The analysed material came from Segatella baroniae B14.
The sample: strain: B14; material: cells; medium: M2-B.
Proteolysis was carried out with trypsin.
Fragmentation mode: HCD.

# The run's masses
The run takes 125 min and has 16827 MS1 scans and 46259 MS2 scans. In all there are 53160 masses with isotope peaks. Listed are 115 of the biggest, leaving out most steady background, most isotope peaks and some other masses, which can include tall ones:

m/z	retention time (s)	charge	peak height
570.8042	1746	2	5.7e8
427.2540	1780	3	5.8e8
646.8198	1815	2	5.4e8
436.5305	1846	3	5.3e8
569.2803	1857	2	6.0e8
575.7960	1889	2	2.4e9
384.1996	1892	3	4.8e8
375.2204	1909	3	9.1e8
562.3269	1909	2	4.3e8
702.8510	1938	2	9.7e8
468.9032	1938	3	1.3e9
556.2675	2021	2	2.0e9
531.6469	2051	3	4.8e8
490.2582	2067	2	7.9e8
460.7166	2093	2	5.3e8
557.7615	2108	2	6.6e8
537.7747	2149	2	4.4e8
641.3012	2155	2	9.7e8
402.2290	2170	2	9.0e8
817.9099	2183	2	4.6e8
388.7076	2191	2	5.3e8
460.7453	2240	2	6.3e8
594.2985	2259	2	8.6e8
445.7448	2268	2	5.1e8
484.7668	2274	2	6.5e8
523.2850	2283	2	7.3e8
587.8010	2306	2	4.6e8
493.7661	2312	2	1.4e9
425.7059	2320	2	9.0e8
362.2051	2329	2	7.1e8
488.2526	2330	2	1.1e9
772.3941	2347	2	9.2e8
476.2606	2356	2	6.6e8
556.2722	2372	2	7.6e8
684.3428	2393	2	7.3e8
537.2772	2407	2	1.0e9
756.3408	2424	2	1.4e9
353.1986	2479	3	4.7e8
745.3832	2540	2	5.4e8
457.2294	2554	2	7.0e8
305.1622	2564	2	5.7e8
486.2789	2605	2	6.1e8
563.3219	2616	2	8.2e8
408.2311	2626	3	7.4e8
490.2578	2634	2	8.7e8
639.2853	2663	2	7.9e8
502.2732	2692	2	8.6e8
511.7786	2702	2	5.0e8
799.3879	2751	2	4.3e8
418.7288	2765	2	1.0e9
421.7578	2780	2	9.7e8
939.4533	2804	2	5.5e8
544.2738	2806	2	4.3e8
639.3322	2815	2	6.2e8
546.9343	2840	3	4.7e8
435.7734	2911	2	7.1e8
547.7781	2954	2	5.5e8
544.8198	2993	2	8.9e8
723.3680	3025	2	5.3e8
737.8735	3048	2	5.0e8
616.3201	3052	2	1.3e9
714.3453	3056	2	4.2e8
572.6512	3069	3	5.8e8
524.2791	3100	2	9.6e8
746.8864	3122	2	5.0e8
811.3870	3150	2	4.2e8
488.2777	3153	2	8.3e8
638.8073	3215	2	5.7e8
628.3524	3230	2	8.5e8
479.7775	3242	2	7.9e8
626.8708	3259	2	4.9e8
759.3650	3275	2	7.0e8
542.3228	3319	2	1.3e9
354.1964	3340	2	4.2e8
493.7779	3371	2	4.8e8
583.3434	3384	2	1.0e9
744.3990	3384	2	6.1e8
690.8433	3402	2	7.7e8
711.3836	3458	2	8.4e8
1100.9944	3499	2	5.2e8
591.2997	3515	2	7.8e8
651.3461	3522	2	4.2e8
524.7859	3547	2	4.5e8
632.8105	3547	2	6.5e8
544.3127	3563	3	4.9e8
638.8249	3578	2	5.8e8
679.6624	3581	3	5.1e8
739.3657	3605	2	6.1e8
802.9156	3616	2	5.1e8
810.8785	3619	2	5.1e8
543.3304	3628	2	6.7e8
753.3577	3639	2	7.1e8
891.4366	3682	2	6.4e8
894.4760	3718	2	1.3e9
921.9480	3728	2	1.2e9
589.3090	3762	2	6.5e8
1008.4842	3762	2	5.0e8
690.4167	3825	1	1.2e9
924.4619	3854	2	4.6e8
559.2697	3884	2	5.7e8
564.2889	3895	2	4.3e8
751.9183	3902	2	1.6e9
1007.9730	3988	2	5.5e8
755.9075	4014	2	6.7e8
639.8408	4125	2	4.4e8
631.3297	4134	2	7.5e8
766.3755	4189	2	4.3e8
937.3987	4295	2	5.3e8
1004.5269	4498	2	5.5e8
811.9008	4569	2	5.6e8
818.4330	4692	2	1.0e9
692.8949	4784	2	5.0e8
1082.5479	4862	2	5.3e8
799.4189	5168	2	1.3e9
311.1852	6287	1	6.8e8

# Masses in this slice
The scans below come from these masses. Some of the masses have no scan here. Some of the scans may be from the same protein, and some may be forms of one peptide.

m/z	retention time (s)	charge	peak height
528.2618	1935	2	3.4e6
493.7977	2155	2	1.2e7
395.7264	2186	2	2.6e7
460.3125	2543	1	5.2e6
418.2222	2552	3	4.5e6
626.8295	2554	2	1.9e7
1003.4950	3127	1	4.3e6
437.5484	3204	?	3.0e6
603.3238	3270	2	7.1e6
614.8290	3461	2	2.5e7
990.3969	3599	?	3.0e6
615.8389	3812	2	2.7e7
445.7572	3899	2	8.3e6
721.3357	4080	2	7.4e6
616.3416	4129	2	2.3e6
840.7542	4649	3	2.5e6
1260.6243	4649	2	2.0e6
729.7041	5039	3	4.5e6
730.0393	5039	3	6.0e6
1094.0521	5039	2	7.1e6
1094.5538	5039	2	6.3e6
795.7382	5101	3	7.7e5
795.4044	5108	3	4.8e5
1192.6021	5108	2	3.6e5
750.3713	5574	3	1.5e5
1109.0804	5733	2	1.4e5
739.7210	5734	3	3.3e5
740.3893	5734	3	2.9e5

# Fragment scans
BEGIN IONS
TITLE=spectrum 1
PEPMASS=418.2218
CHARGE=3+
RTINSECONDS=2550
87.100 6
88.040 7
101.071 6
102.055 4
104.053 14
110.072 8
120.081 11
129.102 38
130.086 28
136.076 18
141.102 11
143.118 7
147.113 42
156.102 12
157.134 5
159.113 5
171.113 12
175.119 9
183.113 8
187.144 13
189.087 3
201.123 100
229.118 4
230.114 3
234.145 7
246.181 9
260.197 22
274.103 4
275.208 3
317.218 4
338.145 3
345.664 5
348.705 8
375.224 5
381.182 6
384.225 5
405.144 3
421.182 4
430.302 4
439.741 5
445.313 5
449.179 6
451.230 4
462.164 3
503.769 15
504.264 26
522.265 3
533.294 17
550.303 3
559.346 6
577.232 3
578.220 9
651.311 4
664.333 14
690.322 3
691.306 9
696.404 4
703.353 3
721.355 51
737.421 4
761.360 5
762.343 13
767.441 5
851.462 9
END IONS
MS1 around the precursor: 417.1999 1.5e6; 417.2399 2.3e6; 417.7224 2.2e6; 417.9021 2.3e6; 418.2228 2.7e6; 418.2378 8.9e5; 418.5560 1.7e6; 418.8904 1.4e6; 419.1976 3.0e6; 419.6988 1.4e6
Fragment assignments:
88.040  a1
101.071  imm Q
102.055  imm E
110.072  imm H
129.102  y1-H2O
130.086  y1-NH3
143.118  internal-AV-CO
147.113  y1
159.113  y3++
171.113  internal-AV
201.123  a2
229.118  b2
246.181  y2
317.218  y3
338.145  internal-EAH
348.705  y6++
384.225  y7++
430.302  y4
439.741  y8-H2O++
451.230  internal-AHEL
503.769  y9-H2O++
504.264  y9-NH3++
559.346  y5
696.404  y6
767.441  y7
Assignment: DIQEAHELAVK, probability 99%
Protein: Putative fructokinase (PBR_2406, D8DUL3, Segatella baroniae)

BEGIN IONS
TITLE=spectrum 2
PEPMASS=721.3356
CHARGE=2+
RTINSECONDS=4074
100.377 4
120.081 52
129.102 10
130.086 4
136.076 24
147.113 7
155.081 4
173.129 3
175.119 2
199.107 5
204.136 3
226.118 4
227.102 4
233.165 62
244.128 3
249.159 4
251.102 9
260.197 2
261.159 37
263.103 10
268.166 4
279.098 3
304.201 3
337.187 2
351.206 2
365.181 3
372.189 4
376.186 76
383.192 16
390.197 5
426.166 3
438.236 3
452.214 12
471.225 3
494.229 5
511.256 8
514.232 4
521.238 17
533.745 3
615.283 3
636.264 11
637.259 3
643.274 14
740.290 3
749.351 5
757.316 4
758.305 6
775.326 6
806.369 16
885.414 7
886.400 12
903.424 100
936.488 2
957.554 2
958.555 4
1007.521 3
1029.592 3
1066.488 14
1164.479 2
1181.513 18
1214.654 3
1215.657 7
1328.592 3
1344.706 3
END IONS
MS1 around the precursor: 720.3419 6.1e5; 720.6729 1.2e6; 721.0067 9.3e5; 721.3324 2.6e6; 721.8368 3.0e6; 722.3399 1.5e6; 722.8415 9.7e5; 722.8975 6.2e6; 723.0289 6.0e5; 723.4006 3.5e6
Fragment assignments:
120.081  imm F
129.102  y1-H2O
130.086  y1-NH3
136.076  imm Y
147.113  y1
155.081  internal-PG
233.165  a2
244.128  y2-NH3
251.102  internal-DY-CO
261.159  b2
263.103  internal-FD
268.166  internal-PGL
279.098  internal-DY
372.189  y3-H2O
376.186  b3
383.192  internal-PGLD
390.197  y3
426.166  internal-FDY
452.214  y8++
514.232  internal-PGLDM
521.238  y4
533.745  y9++
636.264  y5
643.274  internal-PGLDME
749.351  y6
806.369  y7
885.414  y8-H2O
886.400  y8-NH3
903.424  y8
1066.488  y9
1164.479  y10-NH3
1181.513  b10
1328.592  y11
Assignment: LFDYPGLDMENK, probability 99%
Protein: Putative fructokinase (PBR_2406, D8DUL3, Segatella baroniae)

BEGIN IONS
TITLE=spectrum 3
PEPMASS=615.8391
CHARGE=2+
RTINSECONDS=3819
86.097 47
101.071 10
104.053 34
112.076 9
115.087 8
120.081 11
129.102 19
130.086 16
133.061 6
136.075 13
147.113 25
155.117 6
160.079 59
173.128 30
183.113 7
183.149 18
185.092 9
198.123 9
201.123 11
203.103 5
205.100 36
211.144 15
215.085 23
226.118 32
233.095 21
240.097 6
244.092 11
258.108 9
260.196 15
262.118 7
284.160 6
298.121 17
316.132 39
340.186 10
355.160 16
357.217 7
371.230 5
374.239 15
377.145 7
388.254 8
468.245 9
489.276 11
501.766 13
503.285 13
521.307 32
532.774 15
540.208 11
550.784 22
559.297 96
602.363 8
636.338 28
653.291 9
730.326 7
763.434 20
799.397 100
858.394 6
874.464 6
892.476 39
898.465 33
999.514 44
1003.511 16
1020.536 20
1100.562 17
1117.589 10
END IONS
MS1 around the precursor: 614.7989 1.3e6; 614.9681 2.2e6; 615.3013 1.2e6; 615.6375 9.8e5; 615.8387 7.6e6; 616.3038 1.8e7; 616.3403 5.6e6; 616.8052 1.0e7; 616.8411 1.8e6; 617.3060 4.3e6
Fragment assignments:
86.097  imm L/I
101.071  imm Q
120.081  imm F
129.102  y1-H2O
130.086  y1-NH3
147.113  y1
183.149  a2
211.144  b2
260.196  y2
355.160  internal-PQE
371.230  y3-NH3
388.254  y3
468.245  b4
501.766  y8-H2O++
503.285  y4
550.784  y9-NH3++
559.297  y9++
763.434  y6
874.464  y7-H2O
892.476  y7
1003.511  y8-NH3
1020.536  y8
1100.562  y9-NH3
1117.589  y9
Assignment: IPQEFLDQIK, probability 99%
Protein: Putative fructokinase (PBR_2406, D8DUL3, Segatella baroniae)
Another precursor seems to contribute: MTTVYDFNLK, 2+, precursor 616.30. Ions: b2 233.095, y3 374.239, y4 521.307, y5 636.338, y6 799.397, y7 898.465, y8 999.514

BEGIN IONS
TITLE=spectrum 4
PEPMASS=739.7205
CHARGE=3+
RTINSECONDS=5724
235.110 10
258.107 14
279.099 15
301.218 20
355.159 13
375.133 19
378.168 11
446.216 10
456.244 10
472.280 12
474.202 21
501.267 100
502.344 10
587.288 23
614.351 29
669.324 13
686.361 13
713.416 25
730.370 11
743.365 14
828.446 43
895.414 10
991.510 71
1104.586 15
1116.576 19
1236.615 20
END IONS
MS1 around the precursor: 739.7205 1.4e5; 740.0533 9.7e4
Fragment assignments:
258.107  internal-GEA
279.099  internal-YD
355.159  internal-PEGA
375.133  b3
378.168  internal-YDV
456.244  internal-ENVI
474.202  b4
501.267  y5
587.288  b5
614.351  y6
669.324  b6-NH3
686.361  b6
713.416  y7
828.446  y8
991.510  y9
1104.586  y10
Assignment: MENVIVGLGEALYDVLPEGAK, probability 99%
Protein: Putative fructokinase (PBR_2406, D8DUL3, Segatella baroniae)

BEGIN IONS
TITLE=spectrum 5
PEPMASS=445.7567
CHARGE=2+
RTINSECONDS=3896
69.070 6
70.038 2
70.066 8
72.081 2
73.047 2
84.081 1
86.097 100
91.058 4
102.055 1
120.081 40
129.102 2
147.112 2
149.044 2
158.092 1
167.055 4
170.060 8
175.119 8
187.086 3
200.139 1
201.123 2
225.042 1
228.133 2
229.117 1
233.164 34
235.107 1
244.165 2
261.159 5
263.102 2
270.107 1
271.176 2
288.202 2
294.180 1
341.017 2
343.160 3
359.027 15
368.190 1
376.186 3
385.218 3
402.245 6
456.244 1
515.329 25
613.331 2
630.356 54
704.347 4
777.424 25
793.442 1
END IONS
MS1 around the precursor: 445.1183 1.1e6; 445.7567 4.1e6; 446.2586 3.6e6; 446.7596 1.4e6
Fragment assignments:
86.097  imm L/I
120.081  imm F
158.092  y1-NH3
175.119  y1
200.139  internal-IN-CO
201.123  internal-DI-CO
228.133  internal-IN
229.117  internal-DI
233.164  a2
235.107  internal-FD-CO
261.159  b2
263.102  internal-FD
271.176  y2-NH3
288.202  y2
343.160  internal-DIN
376.186  b3
385.218  y3-NH3
402.245  y3
456.244  internal-DINL
515.329  y4
613.331  y5-NH3
630.356  y5
777.424  y6
Assignment: IFDINLR, probability 99%
Protein: Putative fructokinase (PBR_2406, D8DUL3, Segatella baroniae)

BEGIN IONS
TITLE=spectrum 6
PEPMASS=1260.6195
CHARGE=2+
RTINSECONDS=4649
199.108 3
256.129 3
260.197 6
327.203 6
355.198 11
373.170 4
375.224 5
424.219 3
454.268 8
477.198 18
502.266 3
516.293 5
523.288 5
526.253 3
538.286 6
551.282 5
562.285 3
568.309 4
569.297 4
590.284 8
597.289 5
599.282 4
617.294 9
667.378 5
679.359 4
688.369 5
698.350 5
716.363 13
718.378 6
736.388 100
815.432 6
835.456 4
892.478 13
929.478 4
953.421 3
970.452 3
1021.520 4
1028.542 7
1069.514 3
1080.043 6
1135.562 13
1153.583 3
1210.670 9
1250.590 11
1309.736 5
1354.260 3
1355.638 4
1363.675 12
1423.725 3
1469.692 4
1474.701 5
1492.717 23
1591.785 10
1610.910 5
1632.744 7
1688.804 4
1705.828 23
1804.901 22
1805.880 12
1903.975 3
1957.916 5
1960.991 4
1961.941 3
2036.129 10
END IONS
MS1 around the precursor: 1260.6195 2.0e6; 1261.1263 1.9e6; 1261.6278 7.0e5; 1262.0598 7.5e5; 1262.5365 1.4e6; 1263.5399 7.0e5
Fragment assignments:
199.108  internal-PT
256.129  internal-PTG
260.197  y2
355.198  internal-PTGV
375.224  y3
454.268  internal-PTGVV
477.198  internal-PTYD
538.286  y4
568.309  internal-PTGVVN
590.284  internal-PTYDI
599.282  b6-H2O
617.294  b6
688.369  a7
698.350  b7-H2O
716.363  b7
718.378  y6-H2O
736.388  y6
815.432  b8
835.456  y7
892.478  y8
929.478  b9
1021.520  y9
1028.542  b10
1080.043  y20++
1135.562  y10
1153.583  y21++
1250.590  y11
1363.675  y12
1474.701  y13-H2O
1492.717  y13
1591.785  y14
1688.804  y15-NH3
1705.828  y15
1804.901  y16
1903.975  y17
1960.991  y18
Assignment: VDFPTGVVNVELDNEGVPTYDIK, probability 90%
Protein: Putative fructokinase (PBR_2406, D8DUL3, Segatella baroniae)
Another precursor seems to contribute: SGVEIPAGSITTVVPTDLAVSPSPVK, 2+, precursor 1261.19. Ions: b4 373.170, y12 1210.670, y13 1309.736, y16 1610.910, y21 2036.129

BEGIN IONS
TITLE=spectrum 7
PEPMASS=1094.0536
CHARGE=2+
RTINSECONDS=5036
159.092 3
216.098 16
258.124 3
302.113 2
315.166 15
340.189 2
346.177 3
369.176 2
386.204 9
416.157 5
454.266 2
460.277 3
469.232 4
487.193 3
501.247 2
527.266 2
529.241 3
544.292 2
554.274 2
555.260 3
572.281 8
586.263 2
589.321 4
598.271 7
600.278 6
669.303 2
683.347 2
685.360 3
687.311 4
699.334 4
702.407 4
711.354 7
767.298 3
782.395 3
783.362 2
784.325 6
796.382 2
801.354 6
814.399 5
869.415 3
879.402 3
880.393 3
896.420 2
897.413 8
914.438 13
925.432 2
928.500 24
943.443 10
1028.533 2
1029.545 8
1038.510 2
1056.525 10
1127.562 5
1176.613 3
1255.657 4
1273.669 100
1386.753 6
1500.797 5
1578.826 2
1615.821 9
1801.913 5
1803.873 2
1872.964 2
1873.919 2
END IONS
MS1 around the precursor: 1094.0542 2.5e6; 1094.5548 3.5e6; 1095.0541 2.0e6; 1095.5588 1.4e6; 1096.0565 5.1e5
Fragment assignments:
159.092  imm W
216.098  b2
258.124  internal-AW
302.113  internal-WD
315.166  b3
340.189  internal-PEL
346.177  internal-PFT
369.176  b4-NH3
386.204  b4
416.157  internal-WDN
460.277  y4
469.232  internal-PELE
487.193  internal-AWDN
529.241  internal-WDNI
544.292  a5
554.274  b5-H2O
555.260  b5-NH3
572.281  b5
589.321  y5
598.271  internal-PELEE
669.303  b6-H2O
685.360  internal-PFTPEL
687.311  b6
702.407  y6
711.354  internal-PELEEI
784.325  b7-NH3
801.354  b7
896.420  b8-H2O
897.413  b8-NH3
914.438  b8
928.500  y8
1029.545  y9
1176.613  y10
1255.657  y11-H2O
1273.669  y11
1386.753  y12
1500.797  y13
1615.821  y14
1801.913  y15
Assignment: TNVAWDNIPFTPELEEIAK, probability 99%
Protein: Putative fructokinase (PBR_2406, D8DUL3, Segatella baroniae)

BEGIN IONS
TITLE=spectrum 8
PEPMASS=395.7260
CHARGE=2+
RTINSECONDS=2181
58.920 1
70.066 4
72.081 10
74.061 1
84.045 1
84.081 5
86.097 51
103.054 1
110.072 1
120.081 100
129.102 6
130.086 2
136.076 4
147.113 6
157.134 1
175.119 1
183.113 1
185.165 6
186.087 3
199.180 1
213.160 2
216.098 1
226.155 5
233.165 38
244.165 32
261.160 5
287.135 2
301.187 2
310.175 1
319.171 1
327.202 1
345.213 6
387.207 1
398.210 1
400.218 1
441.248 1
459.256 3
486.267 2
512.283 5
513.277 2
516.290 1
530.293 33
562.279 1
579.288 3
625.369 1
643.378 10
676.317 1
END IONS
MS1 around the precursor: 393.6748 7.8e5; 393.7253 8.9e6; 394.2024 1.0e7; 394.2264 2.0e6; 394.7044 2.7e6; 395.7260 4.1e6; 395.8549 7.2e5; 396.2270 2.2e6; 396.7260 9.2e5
Fragment assignments:
70.066  imm P
74.061  imm T
84.081  imm K-NH3
86.097  imm L/I
120.081  imm F
129.102  y1-H2O
130.086  y1-NH3
147.113  y1
186.087  internal-AN
216.098  internal-NT
226.155  y2-H2O
233.165  a2
244.165  y2
261.160  b2
287.135  internal-ANT
327.202  y3-H2O
345.213  y3
400.218  internal-LANT
441.248  y4-H2O
459.256  y4
512.283  y5-H2O
530.293  y5
625.369  y6-H2O
643.378  y6
Assignment: FLANTPK, probability 99%
Protein: Putative fructokinase (PBR_2406, D8DUL3, Segatella baroniae)

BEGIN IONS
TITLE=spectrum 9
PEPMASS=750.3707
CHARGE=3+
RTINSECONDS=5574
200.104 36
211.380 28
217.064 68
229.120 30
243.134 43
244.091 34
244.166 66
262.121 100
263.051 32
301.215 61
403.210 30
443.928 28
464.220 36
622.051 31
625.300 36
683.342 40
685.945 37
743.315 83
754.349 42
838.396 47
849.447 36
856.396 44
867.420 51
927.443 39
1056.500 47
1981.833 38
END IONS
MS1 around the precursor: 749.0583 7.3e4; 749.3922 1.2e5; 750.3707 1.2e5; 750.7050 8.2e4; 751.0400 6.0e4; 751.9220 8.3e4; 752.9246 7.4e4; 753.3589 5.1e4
Fragment assignments: none made
Assignment: unidentified

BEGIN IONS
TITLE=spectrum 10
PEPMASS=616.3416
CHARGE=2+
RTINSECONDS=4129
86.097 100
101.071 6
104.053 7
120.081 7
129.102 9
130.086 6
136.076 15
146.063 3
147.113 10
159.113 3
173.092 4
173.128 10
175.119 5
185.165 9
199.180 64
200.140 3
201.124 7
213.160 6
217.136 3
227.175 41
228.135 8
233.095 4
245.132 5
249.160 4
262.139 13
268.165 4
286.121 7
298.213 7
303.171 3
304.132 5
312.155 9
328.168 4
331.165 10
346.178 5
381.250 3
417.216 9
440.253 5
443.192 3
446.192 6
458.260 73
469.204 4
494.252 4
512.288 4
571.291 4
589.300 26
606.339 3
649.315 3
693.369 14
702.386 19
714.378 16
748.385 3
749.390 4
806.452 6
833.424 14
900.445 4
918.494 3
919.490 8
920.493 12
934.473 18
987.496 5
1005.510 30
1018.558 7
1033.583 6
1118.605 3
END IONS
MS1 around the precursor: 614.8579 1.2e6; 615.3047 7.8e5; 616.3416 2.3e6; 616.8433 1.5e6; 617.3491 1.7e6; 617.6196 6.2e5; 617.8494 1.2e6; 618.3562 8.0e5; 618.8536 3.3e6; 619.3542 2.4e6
Fragment assignments:
86.097  imm L/I
104.053  imm M
129.102  y1-H2O
130.086  y1-NH3
147.113  y1
173.092  internal-AT
199.180  a2
217.136  internal-MI-CO
227.175  b2
233.095  internal-TM
245.132  internal-MI
262.139  y2
286.121  internal-ATM-H2O
298.213  b3
304.132  internal-ATM
312.155  internal-PVD
328.168  internal-MPV
346.178  internal-TMI
381.250  b4-H2O
417.216  y7++
440.253  y4-H2O
458.260  y4
494.252  y9-H2O++
512.288  b5-H2O
571.291  y5-H2O
589.300  y5
702.386  y6
833.424  y7
934.473  y8
987.496  y9-H2O
1005.510  y9
Assignment: LLATMIMPVDK, probability 99%
Protein: DNA alkylation repair enzyme (PBR_0116, D8DXT3, Segatella baroniae)

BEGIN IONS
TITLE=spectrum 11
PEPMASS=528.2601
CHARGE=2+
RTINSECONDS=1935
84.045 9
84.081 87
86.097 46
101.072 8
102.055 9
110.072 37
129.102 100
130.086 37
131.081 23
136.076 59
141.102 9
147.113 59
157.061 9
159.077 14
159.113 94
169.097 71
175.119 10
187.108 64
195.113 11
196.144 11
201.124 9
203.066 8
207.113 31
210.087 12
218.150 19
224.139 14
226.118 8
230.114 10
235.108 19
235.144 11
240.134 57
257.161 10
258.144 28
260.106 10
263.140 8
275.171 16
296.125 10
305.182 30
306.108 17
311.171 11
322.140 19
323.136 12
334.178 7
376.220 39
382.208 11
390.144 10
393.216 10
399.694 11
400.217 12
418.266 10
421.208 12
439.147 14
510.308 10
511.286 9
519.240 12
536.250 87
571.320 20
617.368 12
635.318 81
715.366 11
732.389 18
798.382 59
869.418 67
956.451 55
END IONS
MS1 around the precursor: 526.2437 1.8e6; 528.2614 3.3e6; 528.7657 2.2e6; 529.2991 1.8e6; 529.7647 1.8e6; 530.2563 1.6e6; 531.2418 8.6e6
Fragment assignments:
84.045  imm Q-NH3
84.081  imm K-NH3
101.072  imm Q
129.102  y1-H2O
130.086  y1-NH3
131.081  internal-SA-CO
136.076  imm Y
147.113  y1
159.077  internal-SA
159.113  a2
169.097  b2-H2O
187.108  b2
207.113  internal-AY-CO
230.114  internal-TQ
235.108  internal-AY
235.144  internal-YV-CO
240.134  b3-H2O
257.161  y2-H2O
258.144  b3
260.106  internal-VC[Carbamidomethyl]
263.140  internal-YV
275.171  y2
322.140  internal-SAY
334.178  internal-AYV
376.220  y3
390.144  internal-C[Carbamidomethyl]TQ
393.216  a4
399.694  y6++
421.208  b4
536.250  y4
635.318  y5
798.382  y6
869.418  y7
956.451  y8
Assignment: VSAYVC[Carbamidomethyl]TQK, probability 99%
Protein: Putative fructokinase (PBR_2406, D8DUL3, Segatella baroniae)

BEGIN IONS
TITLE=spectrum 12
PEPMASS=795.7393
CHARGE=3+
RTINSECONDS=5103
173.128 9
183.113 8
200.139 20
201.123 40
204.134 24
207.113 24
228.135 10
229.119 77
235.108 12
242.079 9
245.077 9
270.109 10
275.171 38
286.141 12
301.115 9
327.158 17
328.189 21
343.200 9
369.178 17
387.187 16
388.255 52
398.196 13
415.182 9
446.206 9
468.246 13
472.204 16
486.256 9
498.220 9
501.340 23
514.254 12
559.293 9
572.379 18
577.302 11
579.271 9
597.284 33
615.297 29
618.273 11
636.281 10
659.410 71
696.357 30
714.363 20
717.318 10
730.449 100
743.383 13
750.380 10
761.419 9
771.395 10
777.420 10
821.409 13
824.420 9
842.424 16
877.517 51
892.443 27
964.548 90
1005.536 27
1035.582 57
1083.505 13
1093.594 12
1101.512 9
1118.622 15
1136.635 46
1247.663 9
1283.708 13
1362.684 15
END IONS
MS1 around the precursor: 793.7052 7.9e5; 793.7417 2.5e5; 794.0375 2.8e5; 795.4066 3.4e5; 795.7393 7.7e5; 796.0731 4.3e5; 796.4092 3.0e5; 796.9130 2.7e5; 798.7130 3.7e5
Fragment assignments:
201.123  a2
204.134  y2
207.113  internal-SF-CO
228.135  internal-VGA
229.119  b2
235.108  internal-SF
275.171  y3
286.141  internal-VAD
301.115  internal-GAGD
328.189  b3
343.200  internal-ASAI
387.187  internal-VADT
388.255  y4
415.182  internal-EVAD
486.256  a5
501.340  y5
514.254  b5
572.379  y6
597.284  b6-H2O
615.297  b6
659.410  y7
696.357  b7-H2O
714.363  b7
730.449  y8
743.383  y15++
771.395  b8
824.420  b9-H2O
842.424  b9
877.517  y9
964.548  y10
1035.582  y11
1083.505  b12-H2O
1101.512  b12
1118.622  y12-H2O
1136.635  y12
1283.708  y13
Assignment: VEVADTVGAGDSFTASFASAILAGK with an M+1 precursor, probability 99%
Protein: Putative fructokinase (PBR_2406, D8DUL3, Segatella baroniae)

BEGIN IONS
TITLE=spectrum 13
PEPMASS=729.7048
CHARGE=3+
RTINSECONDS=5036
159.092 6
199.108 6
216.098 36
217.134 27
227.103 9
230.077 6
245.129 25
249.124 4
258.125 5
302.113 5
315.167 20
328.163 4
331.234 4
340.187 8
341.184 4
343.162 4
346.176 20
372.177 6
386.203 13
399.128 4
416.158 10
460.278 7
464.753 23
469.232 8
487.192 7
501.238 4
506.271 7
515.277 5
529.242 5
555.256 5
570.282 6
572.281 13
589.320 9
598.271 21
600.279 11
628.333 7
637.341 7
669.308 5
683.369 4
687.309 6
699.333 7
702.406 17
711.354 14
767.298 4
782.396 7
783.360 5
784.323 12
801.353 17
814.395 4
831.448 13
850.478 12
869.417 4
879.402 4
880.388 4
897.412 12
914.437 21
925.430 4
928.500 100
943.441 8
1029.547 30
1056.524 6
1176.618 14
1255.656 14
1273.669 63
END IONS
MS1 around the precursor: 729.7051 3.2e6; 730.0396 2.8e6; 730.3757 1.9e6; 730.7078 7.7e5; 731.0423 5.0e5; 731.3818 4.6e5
Same neutral mass as scan 7, in a different charge state and at about the same time. Recurring here: that scan's b8, y4, y5, y6, y8, y9, y10 and y11.
Fragment assignments:
159.092  imm W
199.108  internal-TP
216.098  b2
217.134  internal-PF-CO
227.103  internal-PE
230.077  internal-DN
245.129  internal-PF
249.124  internal-FT
258.125  internal-AW
302.113  internal-WD
315.167  b3
331.234  y3
340.187  internal-PEL
343.162  internal-DNI
346.176  internal-PFT
372.177  internal-ELE
386.203  b4
416.158  internal-WDN
460.278  y4
464.753  y8++
469.232  internal-PELE
487.192  internal-AWDN
506.271  y9-H2O++
515.277  y9++
529.242  internal-WDNI
555.256  b5-NH3
572.281  b5
589.320  y5
598.271  internal-PELEE
628.333  y11-H2O++
637.341  y11++
687.309  b6
702.406  y6
711.354  internal-PELEEI
784.323  b7-NH3
801.353  b7
831.448  y7
897.412  b8-NH3
914.437  b8
928.500  y8
1029.547  y9
1176.618  y10
1255.656  y11-H2O
1273.669  y11
Assignment: TNVAWDNIPFTPELEEIAK, probability 99%
Protein: Putative fructokinase (PBR_2406, D8DUL3, Segatella baroniae)

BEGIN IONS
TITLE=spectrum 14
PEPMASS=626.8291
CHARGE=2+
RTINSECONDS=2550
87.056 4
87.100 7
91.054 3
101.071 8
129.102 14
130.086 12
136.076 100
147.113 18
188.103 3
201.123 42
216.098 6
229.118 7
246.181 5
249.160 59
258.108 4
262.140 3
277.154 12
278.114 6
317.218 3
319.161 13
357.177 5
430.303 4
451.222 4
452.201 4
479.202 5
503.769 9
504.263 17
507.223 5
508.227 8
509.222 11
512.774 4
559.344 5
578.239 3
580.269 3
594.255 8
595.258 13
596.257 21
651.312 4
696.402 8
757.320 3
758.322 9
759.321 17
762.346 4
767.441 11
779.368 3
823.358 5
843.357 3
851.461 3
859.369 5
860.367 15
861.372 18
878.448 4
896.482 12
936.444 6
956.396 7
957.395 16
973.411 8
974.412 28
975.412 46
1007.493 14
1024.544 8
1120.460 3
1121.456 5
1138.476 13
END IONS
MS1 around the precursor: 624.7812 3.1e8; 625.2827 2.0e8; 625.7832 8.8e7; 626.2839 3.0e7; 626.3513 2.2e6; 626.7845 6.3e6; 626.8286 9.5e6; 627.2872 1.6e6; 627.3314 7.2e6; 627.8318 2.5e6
Same neutral mass as scan 1, at another charge and at about the same time. The peaks in common include scan 1's b2, y1, y2, y3, y4, y5, y6 and y7.
Fragment assignments:
101.071  imm Q
129.102  y1-H2O
130.086  y1-NH3
147.113  y1
201.123  a2
229.118  b2
246.181  y2
317.218  y3
357.177  b3
430.303  y4
503.769  y9-H2O++
504.263  y9-NH3++
512.774  y9++
559.344  y5
696.402  y6
767.441  y7
823.358  b7
896.482  y8
936.444  b8
1024.544  y9
Assignment: DIQEAHELAVK, probability 99%
Protein: Putative fructokinase (PBR_2406, D8DUL3, Segatella baroniae)

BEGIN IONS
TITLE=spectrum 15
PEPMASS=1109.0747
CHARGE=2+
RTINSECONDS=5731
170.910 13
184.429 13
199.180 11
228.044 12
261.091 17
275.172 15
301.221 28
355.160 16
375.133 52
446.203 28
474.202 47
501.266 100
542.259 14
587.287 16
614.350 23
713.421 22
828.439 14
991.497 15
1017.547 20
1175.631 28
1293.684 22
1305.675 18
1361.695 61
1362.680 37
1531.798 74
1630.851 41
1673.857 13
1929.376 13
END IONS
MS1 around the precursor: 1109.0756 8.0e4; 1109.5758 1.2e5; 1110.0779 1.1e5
The same neutral mass as scan 4, in a different charge state and at about the same time. The peaks in common include scan 4's b3, b4, b5, y5, y6, y7 and y8.
Fragment assignments:
261.091  b2
275.172  y3
355.160  internal-PEGA
375.133  b3
474.202  b4
501.266  y5
587.287  b5
614.350  y6
713.421  y7
828.439  y8
1175.631  y11
1361.695  y13
1531.798  y15
1630.851  y16
Assignment: MENVIVGLGEALYDVLPEGAK, probability 99%
Protein: Putative fructokinase (PBR_2406, D8DUL3, Segatella baroniae)

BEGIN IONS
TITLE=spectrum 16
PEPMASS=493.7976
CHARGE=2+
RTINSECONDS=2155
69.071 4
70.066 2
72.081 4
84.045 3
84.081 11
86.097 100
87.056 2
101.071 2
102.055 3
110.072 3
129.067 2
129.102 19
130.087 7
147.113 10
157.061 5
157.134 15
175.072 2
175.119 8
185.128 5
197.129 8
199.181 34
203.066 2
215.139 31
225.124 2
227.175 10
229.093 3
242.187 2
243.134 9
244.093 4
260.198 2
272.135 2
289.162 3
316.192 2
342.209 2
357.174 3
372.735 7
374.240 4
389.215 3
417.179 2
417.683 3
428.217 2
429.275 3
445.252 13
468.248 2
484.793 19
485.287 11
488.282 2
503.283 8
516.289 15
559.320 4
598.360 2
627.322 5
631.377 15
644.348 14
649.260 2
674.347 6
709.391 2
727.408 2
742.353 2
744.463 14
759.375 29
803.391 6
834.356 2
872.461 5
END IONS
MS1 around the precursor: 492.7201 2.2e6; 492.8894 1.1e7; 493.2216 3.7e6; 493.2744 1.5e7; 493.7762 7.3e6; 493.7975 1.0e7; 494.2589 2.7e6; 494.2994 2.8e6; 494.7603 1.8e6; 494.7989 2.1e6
Fragment assignments:
84.045  imm E-H2O
84.081  imm K-NH3
86.097  imm L/I
87.056  imm N
102.055  a1
129.102  y1-H2O
130.087  y1-NH3
147.113  y1
215.139  a2
225.124  b2-H2O
242.187  y2-H2O
243.134  b2
244.093  internal-EN
260.198  y2
316.192  y5++
357.174  internal-ENL
372.735  y6++
374.240  y3
429.275  y7++
484.793  precursor-H2O++
485.287  precursor-NH3++
503.283  y4
631.377  y5
709.391  b6-H2O
744.463  y6
Assignment: EIIKENLK, probability 99%
Protein: Putative fructokinase (PBR_2406, D8DUL3, Segatella baroniae)
Another precursor seems to contribute: ILDQAGVNR, 2+, precursor 493.27. Ions: y1 175.119, b2 227.175, y2 289.162, y4 445.252, y5 516.289, y6 644.348, y7 759.375, y8 872.461

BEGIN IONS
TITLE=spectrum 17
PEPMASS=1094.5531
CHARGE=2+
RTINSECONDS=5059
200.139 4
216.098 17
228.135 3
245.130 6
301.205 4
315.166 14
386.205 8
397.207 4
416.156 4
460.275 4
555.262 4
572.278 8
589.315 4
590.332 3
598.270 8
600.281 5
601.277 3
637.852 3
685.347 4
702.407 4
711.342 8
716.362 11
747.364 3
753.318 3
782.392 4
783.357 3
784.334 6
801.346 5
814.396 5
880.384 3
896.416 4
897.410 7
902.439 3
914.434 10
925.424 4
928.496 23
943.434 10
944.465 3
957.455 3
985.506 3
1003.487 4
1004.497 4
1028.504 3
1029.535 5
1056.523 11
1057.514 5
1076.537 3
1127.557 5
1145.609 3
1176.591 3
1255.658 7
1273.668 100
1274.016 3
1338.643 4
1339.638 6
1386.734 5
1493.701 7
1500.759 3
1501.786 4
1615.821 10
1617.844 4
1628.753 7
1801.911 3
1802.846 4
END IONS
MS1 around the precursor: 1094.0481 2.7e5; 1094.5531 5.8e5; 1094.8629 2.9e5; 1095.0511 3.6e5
Fragment assignments:
200.139  y2-H2O
216.098  b2
228.135  internal-NI
245.130  internal-PF
315.166  b3
386.205  b4
416.156  internal-WDN
460.275  y4
555.262  b5-NH3
572.278  b5
589.315  y5
598.270  internal-PELEE
702.407  y6
783.357  b7-H2O
784.334  b7-NH3
801.346  b7
896.416  b8-H2O
897.410  b8-NH3
914.434  b8
928.496  y8
1029.535  y9
1255.658  y11-H2O
1273.668  y11
1338.643  b12-H2O
1339.638  b12-NH3
1386.734  y12
1615.821  y14
1801.911  y15
Assignment: TNVAWDNIPFTPELEEIAK with an M+1 precursor, probability 99%
Protein: Putative fructokinase (PBR_2406, D8DUL3, Segatella baroniae)

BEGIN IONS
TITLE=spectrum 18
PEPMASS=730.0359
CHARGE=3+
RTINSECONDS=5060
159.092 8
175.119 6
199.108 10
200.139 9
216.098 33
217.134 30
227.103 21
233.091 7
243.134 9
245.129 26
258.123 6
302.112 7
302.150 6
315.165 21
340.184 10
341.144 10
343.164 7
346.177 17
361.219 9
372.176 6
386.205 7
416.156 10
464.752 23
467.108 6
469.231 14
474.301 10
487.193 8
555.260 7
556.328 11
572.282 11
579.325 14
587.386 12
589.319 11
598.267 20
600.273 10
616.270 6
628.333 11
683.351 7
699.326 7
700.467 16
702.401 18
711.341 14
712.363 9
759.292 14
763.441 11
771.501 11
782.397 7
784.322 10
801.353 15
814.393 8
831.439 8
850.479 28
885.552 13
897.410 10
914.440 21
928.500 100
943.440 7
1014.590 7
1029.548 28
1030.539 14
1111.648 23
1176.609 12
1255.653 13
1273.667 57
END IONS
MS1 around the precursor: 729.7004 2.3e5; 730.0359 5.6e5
Fragment assignments:
159.092  imm W
199.108  internal-TP
200.139  y2-H2O
216.098  b2
217.134  internal-PF-CO
227.103  internal-PE
243.134  internal-EL
245.129  internal-PF
258.123  internal-AW
302.112  internal-WD
315.165  b3
340.184  internal-PEL
343.164  internal-DNI
346.177  internal-PFT
372.176  internal-ELE
386.205  b4
416.156  internal-WDN
464.752  y8++
469.231  internal-PELE
487.193  internal-AWDN
555.260  b5-NH3
572.282  b5
589.319  y5
628.333  y11-H2O++
702.401  y6
784.322  b7-NH3
801.353  b7
831.439  y7
897.410  b8-NH3
914.440  b8
928.500  y8
1029.548  y9
1176.609  y10
1255.653  y11-H2O
1273.667  y11
Assignment: TNVAWDNIPFTPELEEIAK with an M+1 precursor, probability 99%
Protein: Putative fructokinase (PBR_2406, D8DUL3, Segatella baroniae)

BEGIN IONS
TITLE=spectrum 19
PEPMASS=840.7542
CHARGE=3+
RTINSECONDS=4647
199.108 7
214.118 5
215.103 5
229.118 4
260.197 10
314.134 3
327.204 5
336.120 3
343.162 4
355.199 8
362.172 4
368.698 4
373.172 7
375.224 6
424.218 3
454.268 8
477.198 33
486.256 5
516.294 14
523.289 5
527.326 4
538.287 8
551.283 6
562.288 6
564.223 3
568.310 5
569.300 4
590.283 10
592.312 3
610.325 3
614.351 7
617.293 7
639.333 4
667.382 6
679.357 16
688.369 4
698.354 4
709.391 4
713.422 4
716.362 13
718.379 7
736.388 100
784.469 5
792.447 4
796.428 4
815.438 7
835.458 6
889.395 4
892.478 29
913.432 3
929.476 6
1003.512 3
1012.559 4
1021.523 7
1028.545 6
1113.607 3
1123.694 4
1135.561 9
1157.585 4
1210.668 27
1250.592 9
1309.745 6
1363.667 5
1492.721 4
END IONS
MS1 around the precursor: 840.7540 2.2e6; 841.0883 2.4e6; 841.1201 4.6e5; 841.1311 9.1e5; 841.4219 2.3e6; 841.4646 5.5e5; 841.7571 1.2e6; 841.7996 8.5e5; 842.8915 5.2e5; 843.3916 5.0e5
Same neutral mass as scan 6, in a different charge state and at about the same time. Shared peaks include that scan's y6, y7, y8, y9, y10, y11, y12 and y13.
Fragment assignments:
199.108  internal-PT
214.118  internal-VN
215.103  b2
229.118  internal-VE
260.197  y2
343.162  internal-NVE
355.199  internal-PTGV
362.172  b3
368.698  y6++
375.224  y3
454.268  internal-PTGVV
477.198  internal-PTYD
538.287  y4
568.310  internal-PTGVVN
590.283  internal-PTYDI
617.293  b6
639.333  y5
688.369  a7
698.354  b7-H2O
716.362  b7
718.379  y6-H2O
736.388  y6
815.438  b8
835.458  y7
892.478  y8
929.476  b9
1003.512  y9-H2O
1021.523  y9
1028.545  b10
1135.561  y10
1157.585  b11
1250.592  y11
1363.667  y12
1492.721  y13
Assignment: VDFPTGVVNVELDNEGVPTYDIK, probability 99%
Protein: Putative fructokinase (PBR_2406, D8DUL3, Segatella baroniae)
Another precursor seems to contribute: SGVEIPAGSITTVVPTDLAVSPSPVK, 3+, precursor 841.13. Ions: b4 373.172, b5 486.256, y6 614.351, y7 713.422, y12 1210.668, y13 1309.745

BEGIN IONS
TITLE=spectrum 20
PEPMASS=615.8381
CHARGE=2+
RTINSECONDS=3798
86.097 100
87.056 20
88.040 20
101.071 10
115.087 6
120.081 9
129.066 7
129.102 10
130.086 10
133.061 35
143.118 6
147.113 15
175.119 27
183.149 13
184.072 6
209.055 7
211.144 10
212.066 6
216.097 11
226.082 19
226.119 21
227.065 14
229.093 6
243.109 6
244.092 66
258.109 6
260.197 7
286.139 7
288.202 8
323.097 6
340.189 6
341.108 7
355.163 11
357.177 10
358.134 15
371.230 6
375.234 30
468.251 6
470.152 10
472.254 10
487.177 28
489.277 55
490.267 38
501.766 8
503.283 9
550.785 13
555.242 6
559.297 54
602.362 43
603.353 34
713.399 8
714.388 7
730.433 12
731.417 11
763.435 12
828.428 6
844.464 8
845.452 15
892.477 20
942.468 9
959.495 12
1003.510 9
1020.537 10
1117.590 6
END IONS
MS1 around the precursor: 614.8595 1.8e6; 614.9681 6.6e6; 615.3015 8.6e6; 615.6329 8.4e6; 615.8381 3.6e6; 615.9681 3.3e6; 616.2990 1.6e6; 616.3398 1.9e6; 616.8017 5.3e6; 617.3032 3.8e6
Same precursor as scan 3 and at about the same time. Shared peaks include that scan's y1, y2, y4, y6, y7, y8, y9 and y9++.
Fragment assignments:
86.097  imm L/I
88.040  imm D
101.071  imm Q
120.081  imm F
129.102  y1-H2O
130.086  y1-NH3
147.113  y1
183.149  a2
211.144  b2
260.197  y2
355.163  internal-PQE
357.177  internal-LDQ
371.230  y3-NH3
501.766  y8-H2O++
503.283  y4
550.785  y9-NH3++
559.297  y9++
763.435  y6
892.477  y7
1003.510  y8-NH3
1020.537  y8
1117.590  y9
Assignment: IPQEFLDQIK, probability 99%
Protein: Putative fructokinase (PBR_2406, D8DUL3, Segatella baroniae)
Another precursor seems to contribute: DQNEIDGLNNQINSLR, 3+, precursor 614.97. Ions: y1 175.119, b2 244.092, y2 288.202, b3 358.134, y3 375.234, b4 487.177, y4 489.277, y5 602.362, y7 844.464

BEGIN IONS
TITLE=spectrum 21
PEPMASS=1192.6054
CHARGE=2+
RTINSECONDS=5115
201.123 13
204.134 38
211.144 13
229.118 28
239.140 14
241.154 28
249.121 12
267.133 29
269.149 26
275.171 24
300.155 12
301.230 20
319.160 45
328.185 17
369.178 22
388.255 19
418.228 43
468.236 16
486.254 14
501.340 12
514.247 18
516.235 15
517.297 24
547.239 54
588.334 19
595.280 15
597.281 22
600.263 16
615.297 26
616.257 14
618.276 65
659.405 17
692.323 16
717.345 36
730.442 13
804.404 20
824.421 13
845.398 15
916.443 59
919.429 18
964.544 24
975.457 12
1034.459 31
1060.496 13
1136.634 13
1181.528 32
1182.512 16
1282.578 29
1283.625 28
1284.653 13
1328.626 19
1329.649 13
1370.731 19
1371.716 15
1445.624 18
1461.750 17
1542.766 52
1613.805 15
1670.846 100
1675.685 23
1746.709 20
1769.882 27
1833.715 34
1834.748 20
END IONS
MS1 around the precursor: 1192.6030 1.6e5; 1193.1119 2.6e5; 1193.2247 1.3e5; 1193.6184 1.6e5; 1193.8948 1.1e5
Fragment assignments:
201.123  a2
204.134  y2
229.118  b2
275.171  y3
300.155  internal-EVA
328.185  b3
388.255  y4
486.254  a5
501.340  y5
514.247  b5
597.281  b6-H2O
615.297  b6
659.405  y7
730.442  y8
824.421  b9-H2O
964.544  y10
1136.634  y12
1370.731  y14
1542.766  y16
1613.805  y17
1670.846  y18
1769.882  y19
Assignment: VEVADTVGAGDSFTASFASAILAGK, probability 99%
Protein: Putative fructokinase (PBR_2406, D8DUL3, Segatella baroniae)

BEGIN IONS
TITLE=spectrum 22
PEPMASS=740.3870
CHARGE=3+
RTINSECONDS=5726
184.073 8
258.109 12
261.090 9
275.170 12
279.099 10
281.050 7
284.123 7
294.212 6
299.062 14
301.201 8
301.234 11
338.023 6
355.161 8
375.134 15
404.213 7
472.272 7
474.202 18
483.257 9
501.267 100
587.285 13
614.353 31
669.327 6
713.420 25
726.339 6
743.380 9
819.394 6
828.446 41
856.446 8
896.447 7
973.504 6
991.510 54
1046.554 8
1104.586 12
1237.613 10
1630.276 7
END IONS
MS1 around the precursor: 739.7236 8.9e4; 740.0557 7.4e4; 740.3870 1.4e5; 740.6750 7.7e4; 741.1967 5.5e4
Fragment assignments:
258.109  internal-GEA
261.090  b2
275.170  y3
279.099  internal-YD
284.123  internal-PEG
355.161  internal-PEGA
375.134  b3
404.213  y4
474.202  b4
483.257  y5-H2O
501.267  y5
587.285  b5
614.353  y6
669.327  b6-NH3
713.420  y7
743.380  b7
828.446  y8
896.447  b9-NH3
973.504  y9-H2O
991.510  y9
1104.586  y10
Assignment: MENVIVGLGEALYDVLPEGAK with an M+2 precursor, probability 99%
Protein: Putative fructokinase (PBR_2406, D8DUL3, Segatella baroniae)

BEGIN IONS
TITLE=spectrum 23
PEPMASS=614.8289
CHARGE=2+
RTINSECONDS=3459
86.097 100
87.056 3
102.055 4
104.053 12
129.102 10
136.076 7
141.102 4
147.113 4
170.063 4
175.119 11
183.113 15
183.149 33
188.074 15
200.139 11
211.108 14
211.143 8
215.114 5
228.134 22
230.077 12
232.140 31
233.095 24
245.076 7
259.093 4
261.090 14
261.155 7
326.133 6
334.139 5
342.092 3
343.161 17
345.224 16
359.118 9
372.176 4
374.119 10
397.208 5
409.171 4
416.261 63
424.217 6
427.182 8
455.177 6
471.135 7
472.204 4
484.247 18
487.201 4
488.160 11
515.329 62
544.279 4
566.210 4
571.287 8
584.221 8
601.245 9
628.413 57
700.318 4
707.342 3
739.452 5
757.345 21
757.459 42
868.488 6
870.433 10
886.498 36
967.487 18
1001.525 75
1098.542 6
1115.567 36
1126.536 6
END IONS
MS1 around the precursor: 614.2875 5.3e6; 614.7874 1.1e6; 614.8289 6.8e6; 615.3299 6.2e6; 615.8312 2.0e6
Fragment assignments:
86.097  imm L/I
87.056  imm N
102.055  imm E
175.119  y1
200.139  a2
211.108  b2-NH3
215.114  y2-NH3
228.134  b2
230.077  internal-ND
232.140  y2
245.076  internal-DE
259.093  internal-EE
326.133  b3-NH3
343.161  b3
345.224  y3
359.118  internal-NDE
372.176  internal-EEL
374.119  internal-DEE
416.261  y4
455.177  b4-NH3
472.204  b4
487.201  internal-DEEL
488.160  internal-NDEE
515.329  y5
584.221  b5-NH3
601.245  b5
628.413  y6
739.452  y7-H2O
757.459  y7
868.488  y8-H2O
886.498  y8
1001.525  y9
1098.542  y10-NH3
1115.567  y10
Assignment: INDEELVAIGR, probability 99%
Protein: Putative fructokinase (PBR_2406, D8DUL3, Segatella baroniae)

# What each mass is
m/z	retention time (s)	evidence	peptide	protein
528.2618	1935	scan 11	VSAYVC[Carbamidomethyl]TQK	Putative fructokinase (D8DUL3)
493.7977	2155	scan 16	EIIKENLK	Putative fructokinase (D8DUL3)
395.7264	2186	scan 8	FLANTPK	Putative fructokinase (D8DUL3)
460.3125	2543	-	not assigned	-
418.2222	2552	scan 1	DIQEAHELAVK	Putative fructokinase (D8DUL3)
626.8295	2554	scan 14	DIQEAHELAVK	Putative fructokinase (D8DUL3)
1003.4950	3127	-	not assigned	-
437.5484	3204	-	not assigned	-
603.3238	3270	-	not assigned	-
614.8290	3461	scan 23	INDEELVAIGR	Putative fructokinase (D8DUL3)
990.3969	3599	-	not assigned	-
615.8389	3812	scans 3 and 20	IPQEFLDQIK	Putative fructokinase (D8DUL3)
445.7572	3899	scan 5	IFDINLR	Putative fructokinase (D8DUL3)
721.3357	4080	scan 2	LFDYPGLDMENK	Putative fructokinase (D8DUL3)
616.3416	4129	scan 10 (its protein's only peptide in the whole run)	LLATMIMPVDK	DNA alkylation repair enzyme (D8DXT3) (rests on one peptide)
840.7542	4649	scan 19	VDFPTGVVNVELDNEGVPTYDIK	Putative fructokinase (D8DUL3)
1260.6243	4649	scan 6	VDFPTGVVNVELDNEGVPTYDIK	Putative fructokinase (D8DUL3)
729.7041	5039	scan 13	TNVAWDNIPFTPELEEIAK	Putative fructokinase (D8DUL3)
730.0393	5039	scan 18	TNVAWDNIPFTPELEEIAK with an M+1 precursor	Putative fructokinase (D8DUL3)
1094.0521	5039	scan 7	TNVAWDNIPFTPELEEIAK	Putative fructokinase (D8DUL3)
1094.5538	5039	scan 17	TNVAWDNIPFTPELEEIAK with an M+1 precursor	Putative fructokinase (D8DUL3)
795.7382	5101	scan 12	VEVADTVGAGDSFTASFASAILAGK with an M+1 precursor	Putative fructokinase (D8DUL3)
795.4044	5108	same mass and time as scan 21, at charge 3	VEVADTVGAGDSFTASFASAILAGK	Putative fructokinase (D8DUL3)
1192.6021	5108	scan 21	VEVADTVGAGDSFTASFASAILAGK	Putative fructokinase (D8DUL3)
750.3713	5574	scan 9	not assigned	-
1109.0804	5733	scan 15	MENVIVGLGEALYDVLPEGAK	Putative fructokinase (D8DUL3)
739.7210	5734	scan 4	MENVIVGLGEALYDVLPEGAK	Putative fructokinase (D8DUL3)
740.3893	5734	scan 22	MENVIVGLGEALYDVLPEGAK with an M+2 precursor	Putative fructokinase (D8DUL3)

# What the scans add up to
- Scans 1, 2, 3, 4, 5, 6, 7, 8, 11, 12, 13, 14, 15, 16, 17, 18, 19, 20, 21, 22 and 23: 12 peptides of Putative fructokinase (PBR_2406, D8DUL3, Segatella baroniae). These scans cover residues 1-21, 71-112, 136-142, 147-153, 160-167, 174-196, 234-278 and 284-293 of its 293 residues.